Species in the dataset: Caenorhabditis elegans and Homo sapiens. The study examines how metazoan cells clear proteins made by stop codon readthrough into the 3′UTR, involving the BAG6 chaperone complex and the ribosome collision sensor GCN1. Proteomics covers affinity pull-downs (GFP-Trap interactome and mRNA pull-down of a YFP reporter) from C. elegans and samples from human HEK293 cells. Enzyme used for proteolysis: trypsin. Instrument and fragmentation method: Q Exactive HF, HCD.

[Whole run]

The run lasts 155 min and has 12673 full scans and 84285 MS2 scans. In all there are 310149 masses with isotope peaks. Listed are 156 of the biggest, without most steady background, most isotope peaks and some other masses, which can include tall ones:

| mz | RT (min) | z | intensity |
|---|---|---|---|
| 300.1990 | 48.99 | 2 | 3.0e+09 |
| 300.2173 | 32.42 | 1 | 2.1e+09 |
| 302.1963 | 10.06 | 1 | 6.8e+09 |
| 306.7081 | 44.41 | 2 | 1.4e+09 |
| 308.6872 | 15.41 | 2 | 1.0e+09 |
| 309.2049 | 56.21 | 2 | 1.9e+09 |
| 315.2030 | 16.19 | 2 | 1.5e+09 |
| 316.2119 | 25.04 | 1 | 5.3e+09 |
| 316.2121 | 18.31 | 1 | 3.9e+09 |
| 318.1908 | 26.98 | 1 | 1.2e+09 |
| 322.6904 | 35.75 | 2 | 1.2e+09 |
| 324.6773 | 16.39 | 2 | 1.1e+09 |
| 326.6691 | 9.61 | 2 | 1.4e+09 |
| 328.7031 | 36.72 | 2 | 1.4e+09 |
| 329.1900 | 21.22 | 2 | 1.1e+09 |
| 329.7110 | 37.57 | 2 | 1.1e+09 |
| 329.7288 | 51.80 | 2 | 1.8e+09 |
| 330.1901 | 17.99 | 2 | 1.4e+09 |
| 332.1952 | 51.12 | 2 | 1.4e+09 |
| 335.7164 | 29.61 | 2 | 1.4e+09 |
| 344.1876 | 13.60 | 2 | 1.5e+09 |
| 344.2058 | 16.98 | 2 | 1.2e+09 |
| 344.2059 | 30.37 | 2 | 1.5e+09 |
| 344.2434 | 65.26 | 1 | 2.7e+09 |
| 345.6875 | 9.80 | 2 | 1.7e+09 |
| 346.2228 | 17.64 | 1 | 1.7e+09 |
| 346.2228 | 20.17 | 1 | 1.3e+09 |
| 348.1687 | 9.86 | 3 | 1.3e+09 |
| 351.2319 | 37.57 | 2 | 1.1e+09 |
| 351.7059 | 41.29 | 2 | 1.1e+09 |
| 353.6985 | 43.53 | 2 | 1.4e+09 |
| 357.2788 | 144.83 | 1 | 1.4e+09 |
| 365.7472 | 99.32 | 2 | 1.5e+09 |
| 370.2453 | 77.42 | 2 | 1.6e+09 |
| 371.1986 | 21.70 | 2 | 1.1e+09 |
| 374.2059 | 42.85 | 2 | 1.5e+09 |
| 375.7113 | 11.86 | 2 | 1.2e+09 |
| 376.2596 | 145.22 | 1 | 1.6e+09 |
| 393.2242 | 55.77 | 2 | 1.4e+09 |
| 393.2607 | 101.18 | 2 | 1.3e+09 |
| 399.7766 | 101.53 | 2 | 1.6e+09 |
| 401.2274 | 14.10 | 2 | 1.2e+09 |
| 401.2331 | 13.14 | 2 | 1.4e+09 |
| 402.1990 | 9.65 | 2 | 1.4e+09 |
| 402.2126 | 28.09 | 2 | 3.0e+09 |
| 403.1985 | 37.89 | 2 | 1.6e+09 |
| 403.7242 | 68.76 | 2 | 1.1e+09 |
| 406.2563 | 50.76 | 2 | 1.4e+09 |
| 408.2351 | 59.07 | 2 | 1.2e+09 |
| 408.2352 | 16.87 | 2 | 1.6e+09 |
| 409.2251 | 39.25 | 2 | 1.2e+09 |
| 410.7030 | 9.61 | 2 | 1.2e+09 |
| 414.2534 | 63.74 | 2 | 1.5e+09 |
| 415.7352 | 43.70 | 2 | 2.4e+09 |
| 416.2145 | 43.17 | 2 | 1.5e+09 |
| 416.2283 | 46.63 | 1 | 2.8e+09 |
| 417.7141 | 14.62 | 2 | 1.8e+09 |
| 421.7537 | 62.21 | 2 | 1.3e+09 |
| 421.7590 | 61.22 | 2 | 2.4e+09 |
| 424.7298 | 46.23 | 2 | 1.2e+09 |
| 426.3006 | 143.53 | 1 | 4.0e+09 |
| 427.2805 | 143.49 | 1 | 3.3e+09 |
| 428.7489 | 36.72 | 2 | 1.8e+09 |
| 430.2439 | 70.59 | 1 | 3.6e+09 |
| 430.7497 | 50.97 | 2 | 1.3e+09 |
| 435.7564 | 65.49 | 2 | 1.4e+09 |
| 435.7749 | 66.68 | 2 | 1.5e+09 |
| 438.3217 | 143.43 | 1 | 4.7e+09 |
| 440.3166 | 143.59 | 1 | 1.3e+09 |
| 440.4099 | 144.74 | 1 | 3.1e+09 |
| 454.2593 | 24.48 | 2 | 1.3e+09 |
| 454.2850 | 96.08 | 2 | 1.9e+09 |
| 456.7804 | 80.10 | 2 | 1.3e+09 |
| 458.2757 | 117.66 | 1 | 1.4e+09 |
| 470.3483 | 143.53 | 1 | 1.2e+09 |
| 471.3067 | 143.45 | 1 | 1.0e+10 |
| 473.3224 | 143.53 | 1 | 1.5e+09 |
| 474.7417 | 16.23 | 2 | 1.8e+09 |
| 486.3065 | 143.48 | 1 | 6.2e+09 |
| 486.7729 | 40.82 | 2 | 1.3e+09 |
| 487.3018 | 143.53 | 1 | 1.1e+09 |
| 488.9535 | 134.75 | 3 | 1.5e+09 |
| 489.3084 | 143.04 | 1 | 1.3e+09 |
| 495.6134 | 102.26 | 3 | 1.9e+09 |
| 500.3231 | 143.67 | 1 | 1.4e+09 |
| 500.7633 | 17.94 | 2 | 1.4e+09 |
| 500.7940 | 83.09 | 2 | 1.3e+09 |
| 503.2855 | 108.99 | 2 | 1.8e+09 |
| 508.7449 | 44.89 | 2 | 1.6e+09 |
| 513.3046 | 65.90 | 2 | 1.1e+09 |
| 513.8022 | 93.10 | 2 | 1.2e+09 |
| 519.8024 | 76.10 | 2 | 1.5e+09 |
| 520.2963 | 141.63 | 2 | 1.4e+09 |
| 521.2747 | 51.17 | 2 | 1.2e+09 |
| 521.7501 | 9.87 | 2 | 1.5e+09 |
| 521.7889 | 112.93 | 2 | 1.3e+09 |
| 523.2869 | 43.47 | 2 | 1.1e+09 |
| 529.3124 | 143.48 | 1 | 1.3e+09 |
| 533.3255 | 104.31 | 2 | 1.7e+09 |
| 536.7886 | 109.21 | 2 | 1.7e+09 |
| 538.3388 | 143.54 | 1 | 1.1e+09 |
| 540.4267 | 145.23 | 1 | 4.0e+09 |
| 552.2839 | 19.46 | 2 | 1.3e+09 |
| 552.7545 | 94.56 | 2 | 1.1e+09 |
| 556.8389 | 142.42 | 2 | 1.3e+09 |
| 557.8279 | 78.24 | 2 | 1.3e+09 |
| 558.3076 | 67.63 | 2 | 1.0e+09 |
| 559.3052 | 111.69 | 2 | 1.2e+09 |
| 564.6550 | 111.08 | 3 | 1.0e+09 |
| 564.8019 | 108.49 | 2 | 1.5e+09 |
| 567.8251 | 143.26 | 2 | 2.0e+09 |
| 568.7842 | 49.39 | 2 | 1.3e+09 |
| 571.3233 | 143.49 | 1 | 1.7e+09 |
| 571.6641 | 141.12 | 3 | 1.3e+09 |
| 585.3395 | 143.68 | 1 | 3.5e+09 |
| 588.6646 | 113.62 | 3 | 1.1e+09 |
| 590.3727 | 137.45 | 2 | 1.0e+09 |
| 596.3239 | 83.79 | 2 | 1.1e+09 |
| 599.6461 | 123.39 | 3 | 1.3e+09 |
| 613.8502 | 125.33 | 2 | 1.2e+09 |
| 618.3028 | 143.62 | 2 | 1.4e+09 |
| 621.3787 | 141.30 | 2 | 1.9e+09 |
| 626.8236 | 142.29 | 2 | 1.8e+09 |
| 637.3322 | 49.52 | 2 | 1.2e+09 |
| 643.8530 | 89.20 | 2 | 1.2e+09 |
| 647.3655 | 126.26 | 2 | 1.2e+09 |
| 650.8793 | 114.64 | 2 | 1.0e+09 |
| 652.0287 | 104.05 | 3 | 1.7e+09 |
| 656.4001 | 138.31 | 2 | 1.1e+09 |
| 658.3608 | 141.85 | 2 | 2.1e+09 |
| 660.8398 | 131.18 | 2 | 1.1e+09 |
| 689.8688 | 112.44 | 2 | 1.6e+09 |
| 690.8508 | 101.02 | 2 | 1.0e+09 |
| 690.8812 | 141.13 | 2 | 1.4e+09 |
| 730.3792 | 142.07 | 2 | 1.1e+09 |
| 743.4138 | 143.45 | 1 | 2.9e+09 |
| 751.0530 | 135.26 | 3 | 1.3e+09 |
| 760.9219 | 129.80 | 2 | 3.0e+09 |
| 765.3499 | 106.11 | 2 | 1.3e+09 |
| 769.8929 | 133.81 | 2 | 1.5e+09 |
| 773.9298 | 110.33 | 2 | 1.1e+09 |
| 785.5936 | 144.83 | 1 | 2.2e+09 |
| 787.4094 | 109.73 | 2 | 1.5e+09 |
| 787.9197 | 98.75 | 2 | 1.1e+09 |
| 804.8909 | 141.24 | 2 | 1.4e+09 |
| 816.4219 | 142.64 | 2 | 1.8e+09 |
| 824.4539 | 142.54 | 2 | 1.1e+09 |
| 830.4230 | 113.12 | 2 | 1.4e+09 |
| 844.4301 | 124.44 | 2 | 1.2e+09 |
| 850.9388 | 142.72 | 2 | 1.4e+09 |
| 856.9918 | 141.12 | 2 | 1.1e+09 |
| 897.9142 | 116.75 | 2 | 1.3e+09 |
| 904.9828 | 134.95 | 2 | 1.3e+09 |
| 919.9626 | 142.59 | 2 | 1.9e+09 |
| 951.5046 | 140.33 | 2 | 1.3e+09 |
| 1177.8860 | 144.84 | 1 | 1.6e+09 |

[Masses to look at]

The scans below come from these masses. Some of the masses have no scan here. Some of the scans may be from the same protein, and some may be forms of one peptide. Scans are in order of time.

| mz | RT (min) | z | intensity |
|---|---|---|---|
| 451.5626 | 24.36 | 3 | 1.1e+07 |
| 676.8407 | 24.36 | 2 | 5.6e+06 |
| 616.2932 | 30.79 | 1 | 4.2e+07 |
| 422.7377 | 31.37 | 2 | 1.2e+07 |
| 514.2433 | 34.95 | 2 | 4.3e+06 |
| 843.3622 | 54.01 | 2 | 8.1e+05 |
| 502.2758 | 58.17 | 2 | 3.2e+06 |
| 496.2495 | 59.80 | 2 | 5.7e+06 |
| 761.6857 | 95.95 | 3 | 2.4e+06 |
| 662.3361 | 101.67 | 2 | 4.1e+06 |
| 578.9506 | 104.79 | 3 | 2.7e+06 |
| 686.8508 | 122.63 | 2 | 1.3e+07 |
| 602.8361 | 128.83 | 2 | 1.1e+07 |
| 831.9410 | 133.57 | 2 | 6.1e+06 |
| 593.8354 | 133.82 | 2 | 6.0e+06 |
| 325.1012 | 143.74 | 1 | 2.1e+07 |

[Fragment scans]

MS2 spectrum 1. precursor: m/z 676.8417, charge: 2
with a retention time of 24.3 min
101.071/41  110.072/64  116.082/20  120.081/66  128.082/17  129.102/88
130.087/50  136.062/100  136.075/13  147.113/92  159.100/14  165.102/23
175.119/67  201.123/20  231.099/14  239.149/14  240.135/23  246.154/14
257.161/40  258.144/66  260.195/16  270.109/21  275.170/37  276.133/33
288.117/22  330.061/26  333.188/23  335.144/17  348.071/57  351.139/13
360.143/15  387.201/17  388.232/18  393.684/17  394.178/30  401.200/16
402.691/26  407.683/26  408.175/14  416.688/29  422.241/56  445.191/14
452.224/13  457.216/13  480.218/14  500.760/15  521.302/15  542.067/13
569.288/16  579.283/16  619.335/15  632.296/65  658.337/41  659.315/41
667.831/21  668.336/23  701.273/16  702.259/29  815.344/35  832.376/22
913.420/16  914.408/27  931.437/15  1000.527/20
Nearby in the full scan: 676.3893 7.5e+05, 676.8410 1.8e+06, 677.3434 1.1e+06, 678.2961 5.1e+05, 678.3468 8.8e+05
Matched peaks:
y1+ +K 147.11
y2+ +Q 275.17
y3+ +F 422.24
y4+ +V 521.30
y8+ 1000.53
y8++ 500.76
y9++ +H 569.29
b6++ 360.14
b7+ +I 832.38
b7++ 416.69
b8+ +V 931.44
y1-H2O+ 129.10
y1-NH3+ 130.09
y2-H2O+ 257.16
y2-NH3+ 258.14
b3-H2O+ 335.14
b6-H2O+ 701.27
b6-NH3+ 702.26
b6-H2O++ 351.14
b7-NH3+ 815.34
b7-H2O++ 407.68
b7-NH3++ 408.18
b8-H2O+ 913.42
b8-NH3+ 914.41
b8-H2O++ 457.22
a1+ 101.07
prec-H2O++ 667.83
prec-NH3++ 668.34
int FQ 276.13
int HDNI 480.22
H immonium 110.07
F immonium 120.08
Interpretation: QSHHDNIVFQK, 0.99

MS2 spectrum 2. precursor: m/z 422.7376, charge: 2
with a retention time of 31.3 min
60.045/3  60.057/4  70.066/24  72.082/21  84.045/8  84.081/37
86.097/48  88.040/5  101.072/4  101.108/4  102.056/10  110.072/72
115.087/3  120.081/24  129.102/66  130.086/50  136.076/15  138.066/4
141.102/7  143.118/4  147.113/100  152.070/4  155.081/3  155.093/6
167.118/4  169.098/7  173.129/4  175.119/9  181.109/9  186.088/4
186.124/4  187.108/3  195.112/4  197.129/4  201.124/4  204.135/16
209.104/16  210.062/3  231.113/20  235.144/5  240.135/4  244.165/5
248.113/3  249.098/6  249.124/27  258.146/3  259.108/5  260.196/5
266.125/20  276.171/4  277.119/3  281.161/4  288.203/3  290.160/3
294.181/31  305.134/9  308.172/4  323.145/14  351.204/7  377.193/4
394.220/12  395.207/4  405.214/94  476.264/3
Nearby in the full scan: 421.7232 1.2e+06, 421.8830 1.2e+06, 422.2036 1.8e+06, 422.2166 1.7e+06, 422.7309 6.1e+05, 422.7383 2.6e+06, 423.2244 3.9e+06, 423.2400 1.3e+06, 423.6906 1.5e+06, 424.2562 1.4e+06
Matched peaks:
y1+ +K 147.11
y2+ +G 204.14
y3+ +F 351.20
b2+ +HA 209.10
b3+ +V 308.17
b4+ +S 395.21
y1-H2O+ 129.10
y1-NH3+ 130.09
y2-H2O+ 186.12
y2-NH3+ 187.11
b3-H2O+ 290.16
b4-H2O+ 377.19
b5-H2O+ 476.26
a2+ 181.11
int AVS-H2O 240.14
int AVS 258.15
S immonium 60.05
V immonium 72.08
K-NH3 immonium 84.08
K immonium 101.11
H immonium 110.07
F immonium 120.08
Interpretation: HAVSVFGK, 0.99

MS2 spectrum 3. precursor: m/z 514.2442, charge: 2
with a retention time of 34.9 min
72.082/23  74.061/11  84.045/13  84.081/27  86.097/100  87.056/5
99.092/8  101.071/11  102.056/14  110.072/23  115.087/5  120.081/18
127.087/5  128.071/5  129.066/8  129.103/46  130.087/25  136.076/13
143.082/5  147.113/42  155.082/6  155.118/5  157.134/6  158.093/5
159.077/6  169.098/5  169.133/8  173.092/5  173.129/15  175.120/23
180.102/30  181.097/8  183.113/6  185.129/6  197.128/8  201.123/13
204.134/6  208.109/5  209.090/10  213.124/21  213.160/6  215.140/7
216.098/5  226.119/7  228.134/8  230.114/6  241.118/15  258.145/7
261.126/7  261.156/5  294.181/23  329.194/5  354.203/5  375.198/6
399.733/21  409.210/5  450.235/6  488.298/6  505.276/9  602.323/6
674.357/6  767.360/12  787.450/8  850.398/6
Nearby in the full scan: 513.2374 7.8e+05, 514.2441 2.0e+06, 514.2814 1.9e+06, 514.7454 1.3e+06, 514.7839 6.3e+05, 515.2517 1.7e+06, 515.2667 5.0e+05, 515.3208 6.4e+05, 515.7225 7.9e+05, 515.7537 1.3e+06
Matched peaks:
y1+ +K 147.11
y2+ +F 294.18
y3+ +D 409.21
y6+ +TQE 767.36
b2+ +IM(ox) 261.13
y1-H2O+ 129.10
y1-NH3+ 130.09
y7-CH4SO+ 850.40
b2-CH4SO+ 197.13
T immonium 74.06
E-H2O immonium 84.05
K-NH3 immonium 84.08
L/I immonium 86.10
Q immonium 101.07
E immonium 102.06
F immonium 120.08
Interpretation: IM(ox)TQEDFK, 0.95

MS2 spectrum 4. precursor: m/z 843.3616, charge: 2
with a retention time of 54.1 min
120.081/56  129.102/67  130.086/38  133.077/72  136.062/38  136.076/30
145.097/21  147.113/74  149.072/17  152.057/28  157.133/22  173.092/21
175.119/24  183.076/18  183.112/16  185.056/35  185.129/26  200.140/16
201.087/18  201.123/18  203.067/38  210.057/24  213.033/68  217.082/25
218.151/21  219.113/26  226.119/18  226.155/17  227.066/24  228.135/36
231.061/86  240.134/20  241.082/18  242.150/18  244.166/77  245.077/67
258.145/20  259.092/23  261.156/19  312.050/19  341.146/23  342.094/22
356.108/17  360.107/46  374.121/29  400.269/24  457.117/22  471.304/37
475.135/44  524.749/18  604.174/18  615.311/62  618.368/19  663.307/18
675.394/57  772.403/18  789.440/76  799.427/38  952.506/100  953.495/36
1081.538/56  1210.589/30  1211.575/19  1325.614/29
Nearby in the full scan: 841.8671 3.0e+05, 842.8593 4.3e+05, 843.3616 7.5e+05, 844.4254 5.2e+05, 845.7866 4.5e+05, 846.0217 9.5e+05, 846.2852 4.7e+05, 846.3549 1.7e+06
Matched peaks:
y1+ +K 147.11
y2+ +P 244.17
y3+ +R 400.27
y4+ +A 471.30
y5+ +F 618.37
y6+ +G 675.39
y7+ +N 789.44
y8+ +Y 952.51
y9+ +E 1081.54
y10+ +E 1210.59
y11+ +D 1325.61
y11++ 663.31
b2+ +DD 231.06
b3+ +E 360.11
b4+ +D 475.14
b5+ +E 604.17
y1-H2O+ 129.10
y1-NH3+ 130.09
y2-H2O+ 226.16
y7-NH3+ 772.40
b3-H2O+ 342.09
b4-H2O+ 457.12
a2+ 203.07
int DE-CO 217.08
int FA 219.11
int DE-H2O 227.07
int EE-H2O 241.08
int DE 245.08
int EE 259.09
int EDE-H2O 356.11
int EDE 374.12
F immonium 120.08
Y immonium 136.08
Interpretation: DDEDEEYNGFARPK picked at isotope +1, 0.99

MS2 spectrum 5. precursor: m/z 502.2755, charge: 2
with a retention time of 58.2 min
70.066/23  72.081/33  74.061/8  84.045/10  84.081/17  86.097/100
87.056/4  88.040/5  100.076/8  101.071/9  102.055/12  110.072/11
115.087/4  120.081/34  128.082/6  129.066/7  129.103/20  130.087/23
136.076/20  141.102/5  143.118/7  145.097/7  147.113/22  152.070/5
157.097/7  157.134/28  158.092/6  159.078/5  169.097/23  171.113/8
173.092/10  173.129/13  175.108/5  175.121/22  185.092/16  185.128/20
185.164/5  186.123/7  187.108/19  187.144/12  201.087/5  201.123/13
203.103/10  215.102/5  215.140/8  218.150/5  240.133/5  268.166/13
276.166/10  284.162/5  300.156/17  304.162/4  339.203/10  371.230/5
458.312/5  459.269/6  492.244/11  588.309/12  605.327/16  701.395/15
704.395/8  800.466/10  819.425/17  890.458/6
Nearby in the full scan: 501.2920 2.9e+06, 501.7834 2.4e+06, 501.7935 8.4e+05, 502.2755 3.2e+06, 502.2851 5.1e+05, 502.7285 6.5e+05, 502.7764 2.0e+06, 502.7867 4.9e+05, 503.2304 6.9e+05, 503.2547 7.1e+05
Matched peaks:
y1+ +R 175.12
y2+ +T 276.17
y4+ +SE 492.24
y5+ +I 605.33
y6+ +V 704.40
y7+ +D 819.43
y8+ +A 890.46
b2+ +LA 185.13
b3+ +D 300.16
y1-NH3+ 158.09
y5-NH3+ 588.31
a2+ 157.13
V immonium 72.08
T immonium 74.06
E-H2O immonium 84.05
L/I immonium 86.10
D immonium 88.04
E immonium 102.06
Interpretation: LADVISETR, 0.99

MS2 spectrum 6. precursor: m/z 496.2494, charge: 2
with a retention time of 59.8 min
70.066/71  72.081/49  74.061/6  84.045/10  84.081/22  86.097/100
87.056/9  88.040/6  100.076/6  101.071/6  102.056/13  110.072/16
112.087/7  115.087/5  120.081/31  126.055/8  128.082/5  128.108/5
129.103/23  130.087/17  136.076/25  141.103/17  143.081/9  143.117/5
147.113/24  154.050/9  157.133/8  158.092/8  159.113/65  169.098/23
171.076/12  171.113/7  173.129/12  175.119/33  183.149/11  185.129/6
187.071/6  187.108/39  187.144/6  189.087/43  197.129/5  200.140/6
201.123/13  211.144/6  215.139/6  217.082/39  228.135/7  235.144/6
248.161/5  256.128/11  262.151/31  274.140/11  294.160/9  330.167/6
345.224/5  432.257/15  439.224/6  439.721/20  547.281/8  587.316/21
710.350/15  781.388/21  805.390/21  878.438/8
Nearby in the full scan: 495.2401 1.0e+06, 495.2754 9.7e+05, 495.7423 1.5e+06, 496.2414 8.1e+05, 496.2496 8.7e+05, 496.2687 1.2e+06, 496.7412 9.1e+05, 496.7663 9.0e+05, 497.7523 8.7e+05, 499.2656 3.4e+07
Matched peaks:
y1+ +R 175.12
y2+ +S 262.15
y5+ +PLD 587.32
y5++ 294.16
y7+ +SM 805.39
b2+ +SV 187.11
b3+ +S 274.14
y1-NH3+ 158.09
b2-H2O+ 169.10
b3-H2O+ 256.13
a2+ 159.11
int PL-CO 183.15
int PL 211.14
P immonium 70.07
V immonium 72.08
L/I immonium 86.10
D immonium 88.04
R-NH3 immonium 112.09
Interpretation: SVSMPLDSR, 0.98

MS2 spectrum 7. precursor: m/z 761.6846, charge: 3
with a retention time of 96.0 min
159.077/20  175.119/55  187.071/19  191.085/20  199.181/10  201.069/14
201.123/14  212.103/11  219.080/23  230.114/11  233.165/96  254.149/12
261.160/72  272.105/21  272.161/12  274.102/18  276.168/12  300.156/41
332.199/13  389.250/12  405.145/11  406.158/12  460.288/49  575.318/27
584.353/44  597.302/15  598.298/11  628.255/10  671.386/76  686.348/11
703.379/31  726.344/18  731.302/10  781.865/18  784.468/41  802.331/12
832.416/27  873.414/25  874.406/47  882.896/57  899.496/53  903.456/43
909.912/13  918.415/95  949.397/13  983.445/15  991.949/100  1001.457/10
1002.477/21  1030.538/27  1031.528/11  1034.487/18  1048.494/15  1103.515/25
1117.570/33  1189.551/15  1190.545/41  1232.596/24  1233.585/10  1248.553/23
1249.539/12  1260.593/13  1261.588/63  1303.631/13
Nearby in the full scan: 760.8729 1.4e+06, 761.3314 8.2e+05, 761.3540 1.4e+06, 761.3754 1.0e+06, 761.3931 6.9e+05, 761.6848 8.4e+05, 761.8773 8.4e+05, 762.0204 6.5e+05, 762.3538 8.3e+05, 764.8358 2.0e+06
Matched peaks:
y1+ +R 175.12
y2+ +T 276.17
y3+ +L 389.25
y4+ +A 460.29
y5+ +D 575.32
y6+ +Q 703.38
y7+ +E 832.42
y8+ +A 903.46
y9+ +M 1034.49
y13++ 781.87
y15++ +SD 882.90
y16++ +A 918.42
y17++ +F 991.95
y18++ +I 1048.49
b2+ +AD 187.07
b3+ +I 300.16
b11+ 1248.55
y6-NH3+ 686.35
a2+ 159.08
a3+ 272.16
int IF-CO 233.17
int IF 261.16
int ASD 274.10
int IFA 332.20
Interpretation: ADIFASDRENEMAEQDALTR picked at isotope +1, 0.99

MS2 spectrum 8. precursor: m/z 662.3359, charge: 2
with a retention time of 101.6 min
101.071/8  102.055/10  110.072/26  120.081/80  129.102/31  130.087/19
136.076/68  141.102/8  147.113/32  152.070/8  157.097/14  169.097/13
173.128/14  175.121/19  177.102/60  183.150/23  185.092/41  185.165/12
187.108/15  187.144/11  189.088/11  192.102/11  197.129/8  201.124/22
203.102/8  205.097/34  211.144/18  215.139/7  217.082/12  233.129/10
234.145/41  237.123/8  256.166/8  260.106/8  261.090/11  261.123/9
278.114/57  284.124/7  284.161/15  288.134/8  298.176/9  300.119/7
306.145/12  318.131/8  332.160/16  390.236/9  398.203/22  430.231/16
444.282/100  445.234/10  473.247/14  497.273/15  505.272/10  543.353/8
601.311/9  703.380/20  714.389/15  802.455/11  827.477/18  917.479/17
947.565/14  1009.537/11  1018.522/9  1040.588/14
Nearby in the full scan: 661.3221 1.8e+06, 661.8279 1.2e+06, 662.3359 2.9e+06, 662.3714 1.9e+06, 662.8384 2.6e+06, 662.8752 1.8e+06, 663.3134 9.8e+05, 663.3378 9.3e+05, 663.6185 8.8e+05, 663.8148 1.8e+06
Matched peaks:
y1+ +K 147.11
y2+ +S 234.15
y4+ +PI 444.28
y5+ +V 543.35
y6+ +C(cam) 703.38
y7+ +V 802.46
y8+ +D 917.48
y9+ +T 1018.52
b2+ +GF 205.10
b3+ +T 306.15
y1-H2O+ 129.10
y1-NH3+ 130.09
b3-H2O+ 288.13
a2+ 177.10
int PIS 298.18
int TTD-H2O 300.12
int TTD 318.13
F immonium 120.08
Interpretation: GFTTDVC(cam)VPISK, 0.99

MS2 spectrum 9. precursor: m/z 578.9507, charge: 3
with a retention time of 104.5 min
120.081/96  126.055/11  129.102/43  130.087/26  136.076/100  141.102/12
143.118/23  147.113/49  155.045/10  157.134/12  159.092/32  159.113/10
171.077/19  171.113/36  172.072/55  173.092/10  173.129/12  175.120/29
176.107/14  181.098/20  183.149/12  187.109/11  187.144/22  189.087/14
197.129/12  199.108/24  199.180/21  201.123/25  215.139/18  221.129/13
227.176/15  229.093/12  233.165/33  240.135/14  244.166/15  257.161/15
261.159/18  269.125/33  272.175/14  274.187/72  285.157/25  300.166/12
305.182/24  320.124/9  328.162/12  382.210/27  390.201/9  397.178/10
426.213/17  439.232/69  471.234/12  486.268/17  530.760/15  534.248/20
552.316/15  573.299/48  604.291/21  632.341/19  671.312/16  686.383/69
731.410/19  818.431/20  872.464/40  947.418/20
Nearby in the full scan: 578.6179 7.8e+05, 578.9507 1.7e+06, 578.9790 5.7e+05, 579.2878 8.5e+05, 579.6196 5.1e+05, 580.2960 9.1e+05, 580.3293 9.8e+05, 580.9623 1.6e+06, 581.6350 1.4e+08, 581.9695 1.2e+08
Matched peaks:
y1+ +K 147.11
y3+ +NE 390.20
y5+ +GS 534.25
y6+ +H 671.31
y8+ +EF 947.42
y9++ +I 530.76
y10++ +F 604.29
y1-H2O+ 129.10
y1-NH3+ 130.09
b4-H2O+ 397.18
a2+ 189.09
F immonium 120.08
Interpretation: ESPTLFIEFHGSNEK, 0.99

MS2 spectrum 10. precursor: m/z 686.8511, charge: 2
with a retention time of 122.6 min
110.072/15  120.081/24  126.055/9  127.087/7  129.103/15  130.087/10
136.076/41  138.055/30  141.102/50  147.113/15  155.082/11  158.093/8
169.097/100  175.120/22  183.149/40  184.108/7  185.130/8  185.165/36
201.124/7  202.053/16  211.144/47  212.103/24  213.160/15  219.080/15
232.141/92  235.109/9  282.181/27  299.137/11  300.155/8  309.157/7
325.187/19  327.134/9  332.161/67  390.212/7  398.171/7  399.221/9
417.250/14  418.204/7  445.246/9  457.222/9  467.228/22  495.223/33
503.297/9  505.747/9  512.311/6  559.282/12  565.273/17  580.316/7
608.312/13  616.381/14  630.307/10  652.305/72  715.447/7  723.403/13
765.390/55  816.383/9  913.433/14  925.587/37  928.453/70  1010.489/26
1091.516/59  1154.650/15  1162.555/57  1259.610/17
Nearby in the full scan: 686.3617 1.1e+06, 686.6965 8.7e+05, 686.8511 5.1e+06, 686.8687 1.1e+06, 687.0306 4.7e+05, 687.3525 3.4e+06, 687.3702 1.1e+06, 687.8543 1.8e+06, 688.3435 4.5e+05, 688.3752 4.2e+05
Matched peaks:
y1+ +R 175.12
y2+ +G 232.14
y4+ +AD 418.20
y5+ +F 565.27
y6+ +S 652.31
y7+ +I 765.39
y8+ +Y 928.45
y9+ +Y 1091.52
y10+ +A 1162.56
y11+ +P 1259.61
y11++ 630.31
b2+ +IP 211.14
b3+ +A 282.18
b4+ +Y 445.25
b5+ +Y 608.31
y1-NH3+ 158.09
a2+ 183.15
a4+ 417.25
a5+ 580.32
int PA-CO 141.10
int PA 169.10
int IS 201.12
int AY 235.11
int YY-CO 299.14
int YY 327.13
int PAY 332.16
int AYY 398.17
int PAYY 495.22
F immonium 120.08
Y immonium 136.08
Interpretation: IPAYYISFADGR, 0.99
Another precursor seems to contribute: AM(ox)GGDPLVLLTNR, 2+, precursor 686.87. Ions: b2+ 219.08, y3+ 390.21, y4+ 503.30, y5+ 616.38, y6+ 715.45, y8+ 925.59, y11+ 1154.65

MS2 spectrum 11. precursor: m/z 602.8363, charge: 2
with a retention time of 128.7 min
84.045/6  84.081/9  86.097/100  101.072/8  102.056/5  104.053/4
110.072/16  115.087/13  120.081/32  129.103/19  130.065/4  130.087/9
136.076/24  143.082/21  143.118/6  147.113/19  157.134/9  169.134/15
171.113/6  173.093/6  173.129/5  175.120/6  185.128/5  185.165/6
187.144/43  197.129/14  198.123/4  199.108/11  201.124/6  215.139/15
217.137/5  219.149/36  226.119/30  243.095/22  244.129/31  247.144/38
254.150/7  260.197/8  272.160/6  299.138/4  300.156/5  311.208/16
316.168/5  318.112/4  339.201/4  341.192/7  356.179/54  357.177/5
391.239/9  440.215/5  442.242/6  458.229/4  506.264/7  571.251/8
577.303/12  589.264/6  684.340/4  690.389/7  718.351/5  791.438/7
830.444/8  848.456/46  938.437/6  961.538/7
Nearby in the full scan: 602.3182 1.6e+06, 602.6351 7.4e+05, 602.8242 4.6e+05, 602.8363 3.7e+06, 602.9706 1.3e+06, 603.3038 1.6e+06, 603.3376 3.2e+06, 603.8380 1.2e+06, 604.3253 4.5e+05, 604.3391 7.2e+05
Matched peaks:
y1+ +K 147.11
y2+ +I 260.20
y3+ +M 391.24
y4+ +D 506.26
y5+ +A 577.30
y6+ +I 690.39
y7+ +T 791.44
y8+ +G 848.46
y9+ +I 961.54
b2+ +AA 143.08
b3+ +T 244.13
y1-H2O+ 129.10
y1-NH3+ 130.09
y8-H2O+ 830.44
b3-H2O+ 226.12
b4-H2O+ 339.20
a2+ 115.09
int TIG-H2O 254.15
int TIG 272.16
int IAD 300.16
int ADM 318.11
K-NH3 immonium 84.08
L/I immonium 86.10
M immonium 104.05
Interpretation: AATIGTIADMIK, 0.99

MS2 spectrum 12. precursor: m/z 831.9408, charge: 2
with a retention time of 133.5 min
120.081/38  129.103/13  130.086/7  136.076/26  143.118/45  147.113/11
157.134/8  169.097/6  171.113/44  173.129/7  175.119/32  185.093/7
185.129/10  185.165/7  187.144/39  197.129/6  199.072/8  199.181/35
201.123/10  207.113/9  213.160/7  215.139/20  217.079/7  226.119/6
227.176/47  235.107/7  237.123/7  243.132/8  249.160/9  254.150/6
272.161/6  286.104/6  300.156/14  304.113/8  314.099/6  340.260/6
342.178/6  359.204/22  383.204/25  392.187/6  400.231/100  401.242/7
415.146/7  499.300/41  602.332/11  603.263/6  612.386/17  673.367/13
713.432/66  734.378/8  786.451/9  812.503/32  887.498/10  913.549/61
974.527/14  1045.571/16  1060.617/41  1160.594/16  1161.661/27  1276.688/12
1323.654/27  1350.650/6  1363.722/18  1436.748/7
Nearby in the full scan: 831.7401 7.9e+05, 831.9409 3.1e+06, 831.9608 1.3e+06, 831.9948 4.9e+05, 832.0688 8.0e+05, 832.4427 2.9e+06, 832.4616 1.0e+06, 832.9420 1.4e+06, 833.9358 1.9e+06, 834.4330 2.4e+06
Matched peaks:
y1+ +R 175.12
y4+ +PGA 400.23
y5+ +V 499.30
y6+ +I 612.39
y7+ +T 713.43
y8+ +V 812.50
y9+ +T 913.55
y10+ +F 1060.62
y11+ +T 1161.66
y12+ +D 1276.69
y13+ +S 1363.72
b2+ +GL 171.11
b3+ +E 300.16
b6+ +SDT 603.26
y4-NH3+ 383.20
y13-H2O++ 673.37
a2+ 143.12
a3+ 272.16
int TV-CO 173.13
int IV-CO 185.17
int TI-CO 187.14
int VP 197.13
int TV 201.12
int IV 213.16
int TI 215.14
int PGA 226.12
int VPG 254.15
int SDT-H2O 286.10
int SDT 304.11
F immonium 120.08
Interpretation: GLESDTFTVTIVPGAR, 0.99

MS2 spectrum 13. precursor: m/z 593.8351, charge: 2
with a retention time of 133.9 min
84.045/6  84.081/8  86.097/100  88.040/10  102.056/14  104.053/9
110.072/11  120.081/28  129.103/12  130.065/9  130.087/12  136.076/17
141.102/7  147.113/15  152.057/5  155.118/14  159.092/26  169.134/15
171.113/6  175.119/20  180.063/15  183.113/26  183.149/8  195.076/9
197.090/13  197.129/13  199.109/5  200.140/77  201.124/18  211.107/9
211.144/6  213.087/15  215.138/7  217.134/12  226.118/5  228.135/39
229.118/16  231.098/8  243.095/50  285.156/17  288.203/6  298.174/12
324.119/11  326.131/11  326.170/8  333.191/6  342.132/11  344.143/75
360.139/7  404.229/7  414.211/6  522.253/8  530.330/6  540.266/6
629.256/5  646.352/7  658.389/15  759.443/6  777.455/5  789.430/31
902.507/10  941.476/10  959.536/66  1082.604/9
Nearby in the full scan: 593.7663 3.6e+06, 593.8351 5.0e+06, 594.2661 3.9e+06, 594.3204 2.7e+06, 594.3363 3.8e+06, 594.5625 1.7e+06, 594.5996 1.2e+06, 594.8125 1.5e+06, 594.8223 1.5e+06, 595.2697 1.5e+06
Matched peaks:
y1+ +R 175.12
y2+ +I 288.20
y4+ +EI 530.33
y5+ +Q 658.39
y6+ +M 789.43
y7+ +L 902.51
y8+ +G 959.54
b2+ +NL 228.14
b3+ +G 285.16
b2-NH3+ 211.11
a2+ 200.14
E-H2O immonium 84.05
L/I immonium 86.10
E immonium 102.06
M immonium 104.05
Interpretation: NLGLMQEIIR, 0.99

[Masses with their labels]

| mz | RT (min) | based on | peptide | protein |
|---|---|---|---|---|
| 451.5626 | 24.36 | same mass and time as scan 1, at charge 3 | QSHHDNIVFQK | tfg-1 |
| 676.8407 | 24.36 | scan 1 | QSHHDNIVFQK | tfg-1 |
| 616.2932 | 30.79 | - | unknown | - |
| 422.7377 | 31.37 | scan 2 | HAVSVFGK | mtss-1 |
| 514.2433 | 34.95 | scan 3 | IM(ox)TQEDFK | pro-3 |
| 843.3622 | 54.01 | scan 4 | DDEDEEYNGFARPK picked at isotope +1 | pro-3 |
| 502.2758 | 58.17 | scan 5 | LADVISETR | D-lactate dehydrogenase (cytochrome) (Q8I4K2) |
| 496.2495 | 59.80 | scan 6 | SVSMPLDSR | sst-20 |
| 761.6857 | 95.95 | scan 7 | ADIFASDRENEMAEQDALTR picked at isotope +1 | cpd-1 |
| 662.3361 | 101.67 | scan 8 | GFTTDVC(cam)VPISK | D-lactate dehydrogenase (cytochrome) (Q8I4K2) |
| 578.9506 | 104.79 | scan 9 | ESPTLFIEFHGSNEK | D-lactate dehydrogenase (cytochrome) (Q8I4K2) |
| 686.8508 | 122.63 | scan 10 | IPAYYISFADGR | glp-4 |
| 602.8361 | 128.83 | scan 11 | AATIGTIADMIK | cpd-1 |
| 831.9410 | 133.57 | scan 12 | GLESDTFTVTIVPGAR | cpd-1 |
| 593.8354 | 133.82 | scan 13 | NLGLMQEIIR | pro-3 |
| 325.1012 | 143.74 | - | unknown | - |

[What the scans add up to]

- Scans 3, 4 and 13: 3 peptides of Protein SDA1 homolog (pro-3, Q9NEU2). These scans cover residues 46-55, 505-518 and 651-658 of its 801 residues.
- Scans 5, 8 and 9: 3 peptides of D-lactate dehydrogenase (cytochrome) (CELE_F32D8.12, Q8I4K2). These scans cover residues 283-297 and 350-370 of its 474 residues.
- Scans 7, 11 and 12: 3 peptides of Peptidase M14 carboxypeptidase A domain-containing protein (cpd-1, P91359). These scans cover residues 24-43, 428-443 and 609-620 of its 1014 residues.